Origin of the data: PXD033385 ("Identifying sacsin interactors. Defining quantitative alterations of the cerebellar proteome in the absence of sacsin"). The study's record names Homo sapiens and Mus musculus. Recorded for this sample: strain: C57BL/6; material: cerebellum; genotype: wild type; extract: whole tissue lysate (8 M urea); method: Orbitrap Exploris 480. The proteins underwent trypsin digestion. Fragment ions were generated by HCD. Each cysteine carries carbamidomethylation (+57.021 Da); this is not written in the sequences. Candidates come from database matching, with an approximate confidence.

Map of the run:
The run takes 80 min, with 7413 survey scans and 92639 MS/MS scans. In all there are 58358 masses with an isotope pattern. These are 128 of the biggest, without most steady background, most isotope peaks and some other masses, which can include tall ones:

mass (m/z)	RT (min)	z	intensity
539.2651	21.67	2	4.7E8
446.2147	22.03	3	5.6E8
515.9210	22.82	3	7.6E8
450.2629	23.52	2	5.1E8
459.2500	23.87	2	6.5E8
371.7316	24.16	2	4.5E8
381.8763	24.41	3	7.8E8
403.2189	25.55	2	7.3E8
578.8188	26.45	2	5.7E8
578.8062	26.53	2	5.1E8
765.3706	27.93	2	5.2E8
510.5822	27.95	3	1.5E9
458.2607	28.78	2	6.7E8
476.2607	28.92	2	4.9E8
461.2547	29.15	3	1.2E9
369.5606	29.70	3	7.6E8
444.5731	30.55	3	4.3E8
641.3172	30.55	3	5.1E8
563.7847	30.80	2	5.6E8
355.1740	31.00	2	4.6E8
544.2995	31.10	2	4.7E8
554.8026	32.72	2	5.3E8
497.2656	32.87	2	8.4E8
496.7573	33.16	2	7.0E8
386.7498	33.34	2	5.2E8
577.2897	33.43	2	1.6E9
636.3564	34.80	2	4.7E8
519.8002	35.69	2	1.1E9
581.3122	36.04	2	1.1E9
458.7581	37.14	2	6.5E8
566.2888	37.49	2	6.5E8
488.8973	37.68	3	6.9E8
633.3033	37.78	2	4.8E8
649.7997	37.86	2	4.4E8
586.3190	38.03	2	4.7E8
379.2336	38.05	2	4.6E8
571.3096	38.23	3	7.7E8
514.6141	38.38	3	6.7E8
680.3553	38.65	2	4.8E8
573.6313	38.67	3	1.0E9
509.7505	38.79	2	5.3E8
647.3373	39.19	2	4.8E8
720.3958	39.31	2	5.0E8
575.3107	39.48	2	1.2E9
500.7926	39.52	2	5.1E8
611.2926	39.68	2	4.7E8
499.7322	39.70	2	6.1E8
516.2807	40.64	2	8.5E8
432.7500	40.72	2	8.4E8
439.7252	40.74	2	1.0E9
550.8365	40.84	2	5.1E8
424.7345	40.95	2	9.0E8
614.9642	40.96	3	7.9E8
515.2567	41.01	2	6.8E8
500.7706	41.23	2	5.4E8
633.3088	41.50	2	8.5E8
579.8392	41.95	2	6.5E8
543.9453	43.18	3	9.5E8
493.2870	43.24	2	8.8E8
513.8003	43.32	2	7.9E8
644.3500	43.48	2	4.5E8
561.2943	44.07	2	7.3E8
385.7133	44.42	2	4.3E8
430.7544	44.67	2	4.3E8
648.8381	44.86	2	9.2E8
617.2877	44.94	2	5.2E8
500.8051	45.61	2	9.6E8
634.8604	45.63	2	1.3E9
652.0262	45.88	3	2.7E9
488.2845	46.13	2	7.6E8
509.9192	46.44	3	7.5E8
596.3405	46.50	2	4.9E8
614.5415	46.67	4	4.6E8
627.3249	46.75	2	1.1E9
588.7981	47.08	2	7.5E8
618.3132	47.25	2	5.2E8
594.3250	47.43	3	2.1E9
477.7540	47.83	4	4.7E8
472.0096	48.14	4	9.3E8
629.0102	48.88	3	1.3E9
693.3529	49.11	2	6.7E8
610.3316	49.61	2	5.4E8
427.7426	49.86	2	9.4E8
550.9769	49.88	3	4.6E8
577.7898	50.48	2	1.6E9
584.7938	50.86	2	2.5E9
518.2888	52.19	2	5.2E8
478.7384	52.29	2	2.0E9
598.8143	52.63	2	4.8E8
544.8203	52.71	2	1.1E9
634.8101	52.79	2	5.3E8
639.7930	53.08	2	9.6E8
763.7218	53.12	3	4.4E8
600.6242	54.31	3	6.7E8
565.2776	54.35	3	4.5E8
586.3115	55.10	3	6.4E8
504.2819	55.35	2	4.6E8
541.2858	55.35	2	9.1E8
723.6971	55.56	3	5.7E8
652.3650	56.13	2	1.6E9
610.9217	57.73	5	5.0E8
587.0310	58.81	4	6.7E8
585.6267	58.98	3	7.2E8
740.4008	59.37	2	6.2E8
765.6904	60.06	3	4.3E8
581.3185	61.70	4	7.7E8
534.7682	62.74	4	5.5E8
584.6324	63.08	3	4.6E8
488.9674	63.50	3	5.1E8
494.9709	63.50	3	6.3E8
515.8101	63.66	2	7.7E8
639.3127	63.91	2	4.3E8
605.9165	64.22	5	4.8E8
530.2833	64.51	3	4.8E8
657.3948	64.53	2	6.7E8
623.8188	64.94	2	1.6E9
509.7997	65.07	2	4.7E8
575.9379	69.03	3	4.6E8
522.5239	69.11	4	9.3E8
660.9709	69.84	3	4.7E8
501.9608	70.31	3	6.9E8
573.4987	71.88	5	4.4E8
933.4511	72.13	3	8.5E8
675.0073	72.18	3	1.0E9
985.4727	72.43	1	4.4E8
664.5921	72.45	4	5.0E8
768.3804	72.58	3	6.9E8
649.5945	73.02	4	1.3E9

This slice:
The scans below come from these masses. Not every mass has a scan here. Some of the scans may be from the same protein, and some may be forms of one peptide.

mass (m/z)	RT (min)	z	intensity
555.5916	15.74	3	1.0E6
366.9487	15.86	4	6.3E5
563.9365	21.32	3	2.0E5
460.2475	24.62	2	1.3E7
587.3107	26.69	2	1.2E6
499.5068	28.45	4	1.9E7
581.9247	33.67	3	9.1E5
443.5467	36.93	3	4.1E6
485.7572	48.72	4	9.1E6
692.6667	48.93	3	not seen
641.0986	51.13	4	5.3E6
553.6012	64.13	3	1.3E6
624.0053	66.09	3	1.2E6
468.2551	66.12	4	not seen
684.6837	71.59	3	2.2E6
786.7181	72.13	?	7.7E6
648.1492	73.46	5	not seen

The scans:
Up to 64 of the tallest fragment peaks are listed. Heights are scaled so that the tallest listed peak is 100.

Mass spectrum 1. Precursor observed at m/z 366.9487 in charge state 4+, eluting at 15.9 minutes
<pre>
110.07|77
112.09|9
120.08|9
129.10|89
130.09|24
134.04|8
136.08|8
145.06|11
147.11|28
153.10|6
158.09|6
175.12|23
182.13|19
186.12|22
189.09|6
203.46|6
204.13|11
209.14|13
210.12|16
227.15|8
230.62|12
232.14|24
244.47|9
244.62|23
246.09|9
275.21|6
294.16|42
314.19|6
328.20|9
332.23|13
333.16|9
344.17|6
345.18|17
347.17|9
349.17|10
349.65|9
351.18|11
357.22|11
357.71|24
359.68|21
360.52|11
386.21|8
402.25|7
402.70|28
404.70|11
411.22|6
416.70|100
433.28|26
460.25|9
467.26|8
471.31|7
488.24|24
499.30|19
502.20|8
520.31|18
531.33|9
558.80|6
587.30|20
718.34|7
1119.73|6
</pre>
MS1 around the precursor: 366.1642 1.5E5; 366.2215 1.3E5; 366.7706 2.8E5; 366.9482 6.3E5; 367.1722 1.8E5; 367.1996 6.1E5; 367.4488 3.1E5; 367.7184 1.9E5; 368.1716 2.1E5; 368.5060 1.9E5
Peptide call: HNVHVMNISTGKK
Est. probability: 0.99
Could also be: -
What each peak is: immonium H at 110.07 | y1-H2O at 129.10 | y1-NH3 at 130.09 | y1 at 147.11 | internal-GK at 186.12 | internal-ST at 189.09 | b4++ at 244.62 | internal-MN at 246.09 | y2 at 275.21 | b5++ at 294.16 | y3 at 332.23 | b3-H2O at 333.16 | b3 at 351.18 | b6++ at 359.68 | b7++ at 416.70 | y4 at 433.28 | a4 at 460.25 | b4 at 488.24 | y5 at 520.31 | b5 at 587.30 | b6 at 718.34

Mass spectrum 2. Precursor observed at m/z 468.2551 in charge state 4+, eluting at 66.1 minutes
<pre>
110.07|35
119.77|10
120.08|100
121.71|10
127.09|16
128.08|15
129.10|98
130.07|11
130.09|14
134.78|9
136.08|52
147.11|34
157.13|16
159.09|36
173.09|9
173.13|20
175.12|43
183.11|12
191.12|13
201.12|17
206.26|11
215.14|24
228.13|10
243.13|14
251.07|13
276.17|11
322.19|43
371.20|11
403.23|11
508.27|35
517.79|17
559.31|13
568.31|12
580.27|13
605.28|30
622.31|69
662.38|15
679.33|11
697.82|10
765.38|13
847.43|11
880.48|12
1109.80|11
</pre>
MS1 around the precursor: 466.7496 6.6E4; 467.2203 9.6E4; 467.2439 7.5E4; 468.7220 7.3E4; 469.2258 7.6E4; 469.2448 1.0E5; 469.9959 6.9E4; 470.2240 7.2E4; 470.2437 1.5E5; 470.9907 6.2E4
Peptide call: KFKPGYLEATLNWFR
Est. probability: 0.99
Could also be: -
What each peak is: immonium F at 120.08 | immonium Y at 136.08 | immonium W at 159.09 | internal-AT at 173.09 | y1 at 175.12 | internal-TL at 215.14 | internal-LN at 228.13 | internal-LE at 243.13 | b2 at 276.17 | y2 at 322.19 | y3 at 508.27 | b9++ at 517.79 | b10-H2O++ at 559.31 | b10++ at 568.31 | y4-NH3 at 605.28 | y4 at 622.31

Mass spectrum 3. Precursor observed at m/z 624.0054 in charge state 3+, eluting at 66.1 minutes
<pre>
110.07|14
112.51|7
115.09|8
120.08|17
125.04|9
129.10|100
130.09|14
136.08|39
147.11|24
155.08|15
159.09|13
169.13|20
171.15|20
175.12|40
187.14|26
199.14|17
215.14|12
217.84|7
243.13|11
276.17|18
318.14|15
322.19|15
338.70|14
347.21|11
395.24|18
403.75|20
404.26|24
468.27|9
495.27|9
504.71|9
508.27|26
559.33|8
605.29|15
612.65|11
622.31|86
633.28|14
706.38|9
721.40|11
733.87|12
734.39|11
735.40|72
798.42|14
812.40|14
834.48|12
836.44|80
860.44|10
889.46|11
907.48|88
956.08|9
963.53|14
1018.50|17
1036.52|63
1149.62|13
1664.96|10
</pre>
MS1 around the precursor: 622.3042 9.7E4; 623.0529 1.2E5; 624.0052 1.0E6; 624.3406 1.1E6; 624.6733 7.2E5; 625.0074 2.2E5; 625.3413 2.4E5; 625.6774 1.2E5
The same neutral mass as scan 2, at another charge and at about the same time. The peaks in common include scan 2's b2, y1, y2, y3 and y4.
Peptide call: KFKPGYLEATLNWFR
Est. probability: 0.99
Could also be: -
What each peak is: immonium F at 120.08 | immonium Y at 136.08 | internal-PG at 155.08 | immonium W at 159.09 | y1 at 175.12 | internal-TL-CO at 187.14 | internal-TL at 215.14 | internal-LE at 243.13 | b2 at 276.17 | internal-PGY at 318.14 | y2 at 322.19 | y3 at 508.27 | y4-NH3 at 605.29 | y4 at 622.31 | b6 at 721.40 | y12++ at 733.87 | y5 at 735.40 | b7 at 834.48 | y6 at 836.44 | y7-H2O at 889.46 | y7 at 907.48 | b8 at 963.53 | y8-H2O at 1018.50 | y8 at 1036.52 | y9 at 1149.62

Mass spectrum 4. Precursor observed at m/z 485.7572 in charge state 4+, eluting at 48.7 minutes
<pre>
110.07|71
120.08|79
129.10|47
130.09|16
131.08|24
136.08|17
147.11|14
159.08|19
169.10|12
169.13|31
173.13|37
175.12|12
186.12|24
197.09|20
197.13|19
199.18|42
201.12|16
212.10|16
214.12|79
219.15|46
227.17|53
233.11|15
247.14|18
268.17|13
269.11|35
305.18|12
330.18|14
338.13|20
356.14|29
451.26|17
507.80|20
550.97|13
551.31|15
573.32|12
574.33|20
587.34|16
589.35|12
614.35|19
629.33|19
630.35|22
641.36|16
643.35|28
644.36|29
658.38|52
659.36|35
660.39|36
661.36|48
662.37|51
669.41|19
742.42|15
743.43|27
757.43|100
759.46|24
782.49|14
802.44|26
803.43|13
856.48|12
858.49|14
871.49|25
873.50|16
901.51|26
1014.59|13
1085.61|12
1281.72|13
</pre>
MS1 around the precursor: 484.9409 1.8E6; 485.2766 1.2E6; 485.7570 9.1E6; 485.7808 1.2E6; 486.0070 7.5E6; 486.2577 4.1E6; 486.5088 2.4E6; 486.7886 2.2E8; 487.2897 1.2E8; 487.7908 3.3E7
Peptide call: ASMHPVTAMLVGRDLKVD
Est. probability: 0.99
Could also be: -
What each peak is: immonium H at 110.07 | a2 at 131.08 | b2 at 159.08 | y2 at 233.11 | internal-SMH-H2O at 338.13 | internal-SMH at 356.14 | y8++ at 451.26 | y9++ at 507.80 | y15+++ at 550.97 | y15+++ M+1 at 551.31 | y10++ at 573.32 | y12++ at 659.36 | y14++ at 757.43 | y7 at 802.44 | y8 at 901.51 | y9 at 1014.59

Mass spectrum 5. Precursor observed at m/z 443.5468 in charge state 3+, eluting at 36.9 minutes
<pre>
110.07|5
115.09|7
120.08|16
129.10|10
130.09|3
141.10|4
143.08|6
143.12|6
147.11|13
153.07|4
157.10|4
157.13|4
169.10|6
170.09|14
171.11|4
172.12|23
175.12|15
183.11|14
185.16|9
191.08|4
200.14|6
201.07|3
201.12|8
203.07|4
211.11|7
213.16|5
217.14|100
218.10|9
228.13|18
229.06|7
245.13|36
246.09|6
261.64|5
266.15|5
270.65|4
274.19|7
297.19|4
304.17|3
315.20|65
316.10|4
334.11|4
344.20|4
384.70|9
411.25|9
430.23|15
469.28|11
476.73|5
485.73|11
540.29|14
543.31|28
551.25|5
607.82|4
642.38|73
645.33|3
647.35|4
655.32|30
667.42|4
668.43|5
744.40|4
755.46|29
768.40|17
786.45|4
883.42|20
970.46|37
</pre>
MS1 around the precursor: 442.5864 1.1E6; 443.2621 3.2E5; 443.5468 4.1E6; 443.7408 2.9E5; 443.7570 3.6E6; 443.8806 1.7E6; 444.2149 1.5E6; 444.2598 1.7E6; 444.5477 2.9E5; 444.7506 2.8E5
Peptide call: LNMSDLDEHVR
Est. probability: 0.99
Could also be: -
What each peak is: immonium H at 110.07 | y1 at 175.12 | a2 at 200.14 | b2-NH3 at 211.11 | b2 at 228.13 | y4-H2O++ at 261.64 | y4++ at 270.65 | y2 at 274.19 | internal-MSD-H2O at 316.10 | internal-MSD at 334.11 | y6++ at 384.70 | y3 at 411.25 | y8-H2O++ at 476.73 | y8++ at 485.73 | y4 at 540.29 | y9++ at 551.25 | y5 at 655.32 | y6 at 768.40 | y7 at 883.42 | y8 at 970.46
Probable co-eluting peptide: MLVIDPAK (2+), giving y1 at 147.11 | b2 at 245.13 | y3 at 315.20 | b3 at 344.20 | y4 at 430.23 | y5 at 543.31 | y6 at 642.38 | y7 at 755.46

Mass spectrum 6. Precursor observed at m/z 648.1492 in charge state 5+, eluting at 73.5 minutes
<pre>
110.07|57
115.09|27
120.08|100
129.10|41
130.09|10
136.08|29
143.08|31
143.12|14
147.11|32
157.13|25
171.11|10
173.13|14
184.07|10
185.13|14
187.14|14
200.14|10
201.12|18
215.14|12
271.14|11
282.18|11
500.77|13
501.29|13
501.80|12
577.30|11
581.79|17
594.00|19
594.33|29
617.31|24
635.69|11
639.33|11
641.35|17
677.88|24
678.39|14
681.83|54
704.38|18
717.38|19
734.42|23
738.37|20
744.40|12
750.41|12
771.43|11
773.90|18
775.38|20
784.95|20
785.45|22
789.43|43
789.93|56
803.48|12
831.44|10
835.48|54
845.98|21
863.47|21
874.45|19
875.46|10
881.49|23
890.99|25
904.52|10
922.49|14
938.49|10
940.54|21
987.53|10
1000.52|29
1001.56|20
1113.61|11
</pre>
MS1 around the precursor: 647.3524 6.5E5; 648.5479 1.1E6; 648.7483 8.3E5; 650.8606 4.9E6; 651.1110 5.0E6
Peptide call: FKEPHAAFYAAEIAIGLFFLHNQGIIYR
Est. probability: 0.90
Could also be: -
What each peak is: immonium H at 110.07 | immonium F at 120.08 | immonium Y at 136.08 | y8++ at 500.77 | b10++ at 581.79 | b11++ at 617.31 | b5 at 639.33 | b12++ at 681.83 | y11++ at 704.38 | b13++ at 738.37 | b14++ at 773.90 | y13++ at 789.43 | y13++ M+1 at 789.93 | y14++ at 845.98 | y7 at 863.47 | y15++ at 881.49 | y8 at 1000.52 | y9 at 1113.61

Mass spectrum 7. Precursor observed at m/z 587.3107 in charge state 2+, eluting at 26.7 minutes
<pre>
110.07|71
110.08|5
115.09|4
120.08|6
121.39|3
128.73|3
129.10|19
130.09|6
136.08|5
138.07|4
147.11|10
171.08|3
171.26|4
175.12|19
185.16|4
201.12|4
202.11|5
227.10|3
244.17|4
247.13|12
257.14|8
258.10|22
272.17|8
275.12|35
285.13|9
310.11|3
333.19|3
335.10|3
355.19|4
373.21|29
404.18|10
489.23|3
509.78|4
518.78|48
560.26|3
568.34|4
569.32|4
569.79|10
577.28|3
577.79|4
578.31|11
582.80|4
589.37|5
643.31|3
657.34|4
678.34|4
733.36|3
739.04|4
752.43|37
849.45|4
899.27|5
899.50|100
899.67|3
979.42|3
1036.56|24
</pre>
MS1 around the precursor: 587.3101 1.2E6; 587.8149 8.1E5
Peptide call: HHFYSTILR
Est. probability: 0.99
Could also be: -
What each peak is: immonium H at 110.07 | immonium F at 120.08 | immonium Y at 136.08 | y1 at 175.12 | a2 at 247.13 | internal-HF-CO at 257.14 | b2 at 275.12 | internal-HF at 285.13 | b3-H2O at 404.18 | y8-H2O++ at 509.78 | y8++ at 518.78 | prec-H2O++ at 578.31 | y6 at 752.43 | y7 at 899.50 | y8 at 1036.56

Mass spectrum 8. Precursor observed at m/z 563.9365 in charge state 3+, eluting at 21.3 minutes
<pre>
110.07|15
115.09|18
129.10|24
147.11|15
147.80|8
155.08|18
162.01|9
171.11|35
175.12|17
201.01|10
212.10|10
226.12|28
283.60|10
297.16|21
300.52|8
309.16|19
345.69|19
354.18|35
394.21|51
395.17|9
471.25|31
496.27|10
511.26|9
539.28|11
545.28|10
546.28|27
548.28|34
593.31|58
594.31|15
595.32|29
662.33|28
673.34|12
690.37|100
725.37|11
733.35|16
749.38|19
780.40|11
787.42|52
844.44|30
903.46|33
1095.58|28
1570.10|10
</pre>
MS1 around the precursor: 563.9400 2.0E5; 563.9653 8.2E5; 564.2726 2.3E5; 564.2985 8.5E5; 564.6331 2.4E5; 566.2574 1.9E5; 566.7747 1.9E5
Peptide call: GPAAPGAAPGSQYGTMTR
Est. probability: 0.30
Could also be: -
What each peak is: b2 at 155.08 | y1 at 175.12 | b3 at 226.12 | b4 at 297.16 | b5 at 394.21 | b8 at 593.31 | b9 at 690.37

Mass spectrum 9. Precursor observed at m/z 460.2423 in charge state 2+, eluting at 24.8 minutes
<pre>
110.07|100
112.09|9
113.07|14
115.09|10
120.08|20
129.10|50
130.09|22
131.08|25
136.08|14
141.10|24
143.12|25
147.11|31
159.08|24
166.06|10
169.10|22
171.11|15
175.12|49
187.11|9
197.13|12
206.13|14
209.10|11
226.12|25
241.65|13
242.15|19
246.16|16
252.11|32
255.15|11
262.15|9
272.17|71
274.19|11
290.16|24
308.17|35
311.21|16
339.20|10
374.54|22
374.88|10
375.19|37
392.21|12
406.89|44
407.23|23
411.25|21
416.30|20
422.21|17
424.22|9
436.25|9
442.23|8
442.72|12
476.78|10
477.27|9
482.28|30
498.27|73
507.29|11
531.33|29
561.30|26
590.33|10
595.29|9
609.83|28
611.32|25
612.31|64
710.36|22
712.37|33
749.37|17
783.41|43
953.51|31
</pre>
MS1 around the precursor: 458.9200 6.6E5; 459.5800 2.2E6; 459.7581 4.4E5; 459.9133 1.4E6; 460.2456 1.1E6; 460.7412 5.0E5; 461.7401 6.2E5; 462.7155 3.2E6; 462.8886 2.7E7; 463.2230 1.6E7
Peptide call: GLHNPEPR
Est. probability: 0.98
Could also be: -
What each peak is: immonium H at 110.07 | immonium R-NH3 at 112.09 | a2 at 143.12 | b2 at 171.11 | y1 at 175.12 | y2-NH3 at 255.15 | y2 at 272.17 | b3-H2O at 290.16 | b3 at 308.17 | y6++ at 375.19 | b4 at 422.21 | y4 at 498.27 | y5-NH3 at 595.29 | y5 at 612.31 | y6 at 749.37

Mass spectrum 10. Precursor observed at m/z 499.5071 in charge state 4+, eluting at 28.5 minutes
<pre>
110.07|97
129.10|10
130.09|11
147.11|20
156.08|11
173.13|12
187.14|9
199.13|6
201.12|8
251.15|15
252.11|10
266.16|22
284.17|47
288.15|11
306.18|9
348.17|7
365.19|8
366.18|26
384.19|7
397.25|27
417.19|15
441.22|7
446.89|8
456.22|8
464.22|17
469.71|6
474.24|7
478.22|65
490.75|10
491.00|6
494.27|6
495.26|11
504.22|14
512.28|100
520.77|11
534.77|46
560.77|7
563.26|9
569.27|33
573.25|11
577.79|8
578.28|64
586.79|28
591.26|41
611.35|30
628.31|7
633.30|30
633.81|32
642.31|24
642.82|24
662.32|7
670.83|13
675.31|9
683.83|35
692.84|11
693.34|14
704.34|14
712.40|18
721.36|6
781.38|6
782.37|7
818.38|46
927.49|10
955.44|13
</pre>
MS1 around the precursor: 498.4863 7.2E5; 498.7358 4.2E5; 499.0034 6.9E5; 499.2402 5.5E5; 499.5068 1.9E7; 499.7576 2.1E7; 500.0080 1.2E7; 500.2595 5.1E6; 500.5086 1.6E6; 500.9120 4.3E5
Peptide call: RMESSINHISQTVDIHK
Est. probability: 0.99
Could also be: -
What each peak is: immonium H at 110.07 | y1-H2O at 129.10 | y1-NH3 at 130.09 | y1 at 147.11 | internal-SI-CO at 173.13 | y3++ at 199.13 | internal-SI at 201.12 | internal-HI at 251.15 | internal-NH at 252.11 | y2-H2O at 266.16 | y2 at 284.17 | b2 at 288.15 | y5++ at 306.18 | internal-INH at 365.19 | internal-DIH at 366.18 | y3 at 397.25 | b3 at 417.19 | b8-NH3++ at 469.71 | b8++ at 478.22 | y4-H2O at 494.27 | b4 at 504.22 | y4 at 512.28 | b9++ at 534.77 | a5 at 563.26 | b10-H2O++ at 569.27 | b5-H2O at 573.25 | b10++ at 578.28 | b5 at 591.26 | y5 at 611.35 | b11-H2O++ at 633.30 | b11-H2O++ M+1 at 633.81 | b11++ at 642.31 | b11++ M+1 at 642.82 | b12-H2O++ at 683.83 | b12++ at 692.84 | b12++ M+1 at 693.34 | b6 at 704.34 | y6 at 712.40 | b7 at 818.38 | y8 at 927.49 | b8 at 955.44

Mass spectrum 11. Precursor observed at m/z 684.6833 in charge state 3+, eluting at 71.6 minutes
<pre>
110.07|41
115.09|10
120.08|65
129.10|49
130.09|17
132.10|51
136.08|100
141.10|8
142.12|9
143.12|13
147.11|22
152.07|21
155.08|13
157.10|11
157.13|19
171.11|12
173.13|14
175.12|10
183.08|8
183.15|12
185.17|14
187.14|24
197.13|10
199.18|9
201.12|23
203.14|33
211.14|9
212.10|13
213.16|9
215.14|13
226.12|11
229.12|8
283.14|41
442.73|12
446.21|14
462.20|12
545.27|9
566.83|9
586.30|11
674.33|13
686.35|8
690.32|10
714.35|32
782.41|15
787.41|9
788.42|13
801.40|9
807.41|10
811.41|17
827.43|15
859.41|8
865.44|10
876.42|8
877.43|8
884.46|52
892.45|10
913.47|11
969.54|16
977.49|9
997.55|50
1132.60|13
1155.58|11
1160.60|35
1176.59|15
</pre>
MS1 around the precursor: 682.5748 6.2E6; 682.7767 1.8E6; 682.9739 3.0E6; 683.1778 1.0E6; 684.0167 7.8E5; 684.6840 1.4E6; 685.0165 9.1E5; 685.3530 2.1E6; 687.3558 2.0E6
Peptide call: GDWNKLGILDMFLGCIAK with an M+1 precursor
Est. probability: 0.40
Could also be: -
What each peak is: immonium F at 120.08 | y1-H2O at 129.10 | y1-NH3 at 130.09 | y1 at 147.11 | y2-NH3 at 201.12 | b8++ at 442.73 | b6 at 714.35 | b8 at 884.46 | b9 at 997.55

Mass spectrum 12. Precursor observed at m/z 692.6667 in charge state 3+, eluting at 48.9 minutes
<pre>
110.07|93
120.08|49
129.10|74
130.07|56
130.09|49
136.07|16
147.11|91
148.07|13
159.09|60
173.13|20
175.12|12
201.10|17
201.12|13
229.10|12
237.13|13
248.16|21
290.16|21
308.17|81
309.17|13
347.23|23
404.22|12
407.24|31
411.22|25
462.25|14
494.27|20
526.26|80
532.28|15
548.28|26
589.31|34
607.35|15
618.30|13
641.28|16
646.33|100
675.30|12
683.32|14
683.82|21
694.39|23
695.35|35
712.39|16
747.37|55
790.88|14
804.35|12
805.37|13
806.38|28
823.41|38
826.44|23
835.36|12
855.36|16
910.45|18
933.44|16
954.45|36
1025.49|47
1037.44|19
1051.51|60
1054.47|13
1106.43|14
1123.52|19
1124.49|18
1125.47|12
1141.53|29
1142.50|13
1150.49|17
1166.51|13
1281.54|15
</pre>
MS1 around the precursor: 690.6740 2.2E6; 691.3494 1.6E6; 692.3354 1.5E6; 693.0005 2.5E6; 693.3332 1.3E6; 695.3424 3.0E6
Peptide call: GLHVSLSTDDPMQFHYTK
Est. probability: 0.99
Could also be: -
What each peak is: immonium H at 110.07 | immonium F at 120.08 | y1-H2O at 129.10 | y1-NH3 at 130.09 | immonium Y at 136.07 | y1 at 147.11 | internal-SL-CO at 173.13 | internal-PM-CO at 201.10 | internal-SL at 201.12 | internal-PM at 229.10 | internal-HV at 237.13 | y2 at 248.16 | b3-H2O at 290.16 | b3 at 308.17 | b4 at 407.24 | y3 at 411.22 | b5 at 494.27 | y8++ at 526.26 | y4 at 548.28 | b6 at 607.35 | b12-H2O++ at 618.30 | y10++ at 641.28 | b7 at 694.39 | y5 at 695.35 | internal-PMQFHY at 804.35 | y6-NH3 at 806.38 | y6 at 823.41 | b9 at 910.45 | y7 at 954.45 | b10 at 1025.49 | y8 at 1051.51 | y9 at 1166.51 | y10 at 1281.54

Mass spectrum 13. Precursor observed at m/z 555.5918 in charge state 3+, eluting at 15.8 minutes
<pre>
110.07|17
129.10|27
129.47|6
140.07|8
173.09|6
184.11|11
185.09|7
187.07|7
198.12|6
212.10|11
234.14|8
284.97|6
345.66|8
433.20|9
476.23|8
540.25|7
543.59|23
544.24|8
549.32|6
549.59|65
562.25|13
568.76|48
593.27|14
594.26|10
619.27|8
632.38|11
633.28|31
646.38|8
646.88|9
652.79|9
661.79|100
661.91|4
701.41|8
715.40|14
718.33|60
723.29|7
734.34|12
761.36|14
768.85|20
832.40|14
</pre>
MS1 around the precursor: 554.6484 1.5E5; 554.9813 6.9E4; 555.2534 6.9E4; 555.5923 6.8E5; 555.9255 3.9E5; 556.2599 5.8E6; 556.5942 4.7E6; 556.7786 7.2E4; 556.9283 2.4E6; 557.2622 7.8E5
Peptide call: QTLGEGERAECGTTR
Est. probability: 0.99
Could also be: -
What each peak is: internal-GE at 187.07 | b2-H2O at 212.10 | y9++ at 540.25 | prec-H2O+++ at 549.59 | y10++ at 568.76 | y5 at 594.26 | y11++ at 633.28 | y12-H2O++ at 652.79 | y12++ at 661.79 | y13++ at 718.33 | y14++ at 768.85

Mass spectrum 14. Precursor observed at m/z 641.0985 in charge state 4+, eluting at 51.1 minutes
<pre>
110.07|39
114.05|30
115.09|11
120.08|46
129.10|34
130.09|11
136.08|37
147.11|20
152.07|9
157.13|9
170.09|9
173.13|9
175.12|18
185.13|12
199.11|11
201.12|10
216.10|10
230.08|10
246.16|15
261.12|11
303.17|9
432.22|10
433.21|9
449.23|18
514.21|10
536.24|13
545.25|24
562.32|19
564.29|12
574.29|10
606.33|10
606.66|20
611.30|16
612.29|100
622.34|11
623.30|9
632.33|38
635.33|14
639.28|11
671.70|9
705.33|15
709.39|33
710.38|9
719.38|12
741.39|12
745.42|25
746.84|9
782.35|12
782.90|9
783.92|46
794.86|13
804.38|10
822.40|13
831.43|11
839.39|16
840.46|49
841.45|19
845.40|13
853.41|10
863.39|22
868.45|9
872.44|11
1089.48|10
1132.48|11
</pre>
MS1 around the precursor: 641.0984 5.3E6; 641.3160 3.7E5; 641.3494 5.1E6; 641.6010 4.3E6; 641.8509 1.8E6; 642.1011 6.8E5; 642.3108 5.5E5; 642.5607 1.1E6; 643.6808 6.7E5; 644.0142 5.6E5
Peptide call: GRLQLEIRAPTSDEIHITVGEAR
Est. probability: 0.90
Could also be: -
What each peak is: immonium H at 110.07 | y1 at 175.12 | y2 at 246.16 | y4 at 432.22 | b16+++ at 606.33 | b16+++ M+1 at 606.66 | y17+++ at 622.34 | y6 at 632.33 | b13-H2O++ at 710.38 | y7 at 745.42 | b14++ at 783.92 | b15++ at 840.46

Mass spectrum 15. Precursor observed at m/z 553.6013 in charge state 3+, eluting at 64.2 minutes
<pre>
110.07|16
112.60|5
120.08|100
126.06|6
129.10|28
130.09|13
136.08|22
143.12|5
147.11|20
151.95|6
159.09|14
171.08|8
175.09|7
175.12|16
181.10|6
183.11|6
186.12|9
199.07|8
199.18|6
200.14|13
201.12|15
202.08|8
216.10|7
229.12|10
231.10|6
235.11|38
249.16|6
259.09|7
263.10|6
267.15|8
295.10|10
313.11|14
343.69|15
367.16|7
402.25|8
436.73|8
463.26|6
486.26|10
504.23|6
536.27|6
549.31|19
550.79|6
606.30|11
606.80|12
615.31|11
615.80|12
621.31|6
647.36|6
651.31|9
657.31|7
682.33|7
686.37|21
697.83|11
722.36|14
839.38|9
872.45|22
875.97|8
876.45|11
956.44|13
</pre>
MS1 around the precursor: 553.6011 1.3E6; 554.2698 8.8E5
Peptide call: ESNVEEVWHFLRN
Est. probability: 0.99
Could also be: -
What each peak is: immonium H at 110.07 | immonium F at 120.08 | immonium W at 159.09 | b2-H2O at 199.07 | internal-VE-CO at 201.12 | internal-SN at 202.08 | internal-VE at 229.12 | internal-EE-CO at 231.10 | internal-EE at 259.09 | b3-H2O at 313.11 | y5++ at 343.69 | y3 at 402.25 | y6++ at 436.73 | y7++ at 486.26 | y4 at 549.31 | y8++ at 550.79 | y9-H2O++ at 606.30 | y9-NH3++ at 606.80 | y9++ at 615.31 | y5 at 686.37 | y6 at 872.45

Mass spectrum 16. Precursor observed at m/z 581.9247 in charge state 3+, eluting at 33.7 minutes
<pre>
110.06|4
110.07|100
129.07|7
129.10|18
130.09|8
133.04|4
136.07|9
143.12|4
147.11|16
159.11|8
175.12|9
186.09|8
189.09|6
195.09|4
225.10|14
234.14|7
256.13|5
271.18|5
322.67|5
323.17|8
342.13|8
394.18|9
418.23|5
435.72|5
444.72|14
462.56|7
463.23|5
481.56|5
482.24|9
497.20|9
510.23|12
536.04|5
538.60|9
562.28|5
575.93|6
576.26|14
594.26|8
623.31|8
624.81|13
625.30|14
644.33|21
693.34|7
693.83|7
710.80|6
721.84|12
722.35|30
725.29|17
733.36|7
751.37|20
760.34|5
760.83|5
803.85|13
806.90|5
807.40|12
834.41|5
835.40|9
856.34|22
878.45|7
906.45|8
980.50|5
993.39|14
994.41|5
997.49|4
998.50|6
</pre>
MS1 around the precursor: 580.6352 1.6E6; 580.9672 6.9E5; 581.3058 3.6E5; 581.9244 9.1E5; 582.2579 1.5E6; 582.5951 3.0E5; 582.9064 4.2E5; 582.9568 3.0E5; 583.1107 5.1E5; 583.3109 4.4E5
Peptide call: HSVGELQHMMAECSK
Est. probability: 0.99
Could also be: -
What each peak is: immonium H at 110.07 | y1-H2O at 129.10 | y1-NH3 at 130.09 | immonium C(cam) at 133.04 | y1 at 147.11 | b2 at 225.10 | y2 at 234.14 | y3 at 394.18 | b8-H2O++ at 435.72 | b8++ at 444.72 | a5 at 482.24 | y8++ at 497.20 | b5 at 510.23 | prec-H2O+++ at 575.93 | prec-NH3+++ at 576.26 | y5 at 594.26 | b6 at 623.31 | y12++ at 710.80 | y6 at 725.29 | b7-H2O at 733.36 | b7 at 751.37 | y13++ at 760.34 | y14++ at 803.85 | y7 at 856.34 | y8 at 993.39

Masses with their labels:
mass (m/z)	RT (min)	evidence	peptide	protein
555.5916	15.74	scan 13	QTLGEGERAECGTTR	Srgap3
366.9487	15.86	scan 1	HNVHVMNISTGKK	Wdr13
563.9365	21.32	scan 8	GPAAPGAAPGSQYGTMTR (only a guess)	Abi1, if the peptide is right
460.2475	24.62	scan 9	GLHNPEPR	Dpp10
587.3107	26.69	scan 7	HHFYSTILR	Dpp10
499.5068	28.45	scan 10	RMESSINHISQTVDIHK	Abi1 (or a close relative)
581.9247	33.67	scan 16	HSVGELQHMMAECSK	Cpt2
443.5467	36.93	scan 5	LNMSDLDEHVR	Ampd3
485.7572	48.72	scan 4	ASMHPVTAMLVGRDLKVD	Lta4h
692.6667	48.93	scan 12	GLHVSLSTDDPMQFHYTK	Ampd3
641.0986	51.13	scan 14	GRLQLEIRAPTSDEIHITVGEAR	Prkcg
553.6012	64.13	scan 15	ESNVEEVWHFLRN	a variant or close relative of Ppa2
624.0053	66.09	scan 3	KFKPGYLEATLNWFR	Ppa2
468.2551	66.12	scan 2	KFKPGYLEATLNWFR	Ppa2
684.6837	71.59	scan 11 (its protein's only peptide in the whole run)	GDWNKLGILDMFLGCIAK with an M+1 precursor (only a guess)	Mycbp2, if the peptide is right (rests on one peptide)
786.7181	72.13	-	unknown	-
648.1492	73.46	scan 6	FKEPHAAFYAAEIAIGLFFLHNQGIIYR	Prkcg

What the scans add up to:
- Scans 2, 3 and 15: 2 peptides of Inorganic pyrophosphatase 2, mitochondrial (Ppa2, Q91VM9) or of its close relatives.
- Scans 5 and 12: 2 peptides of AMP deaminase 3 (Ampd3, O08739). These scans cover residues 8-18 and 654-671 of its 766 residues.
- Scans 6 and 14: 2 peptides of Protein kinase C gamma type (Prkcg, P63318). These scans cover residues 159-181 and 452-479 of its 697 residues.
- Scans 7 and 9: 2 peptides of Inactive dipeptidyl peptidase 10 (Dpp10, Q6NXK7). These scans cover residues 81-88 and 768-776 of its 797 residues.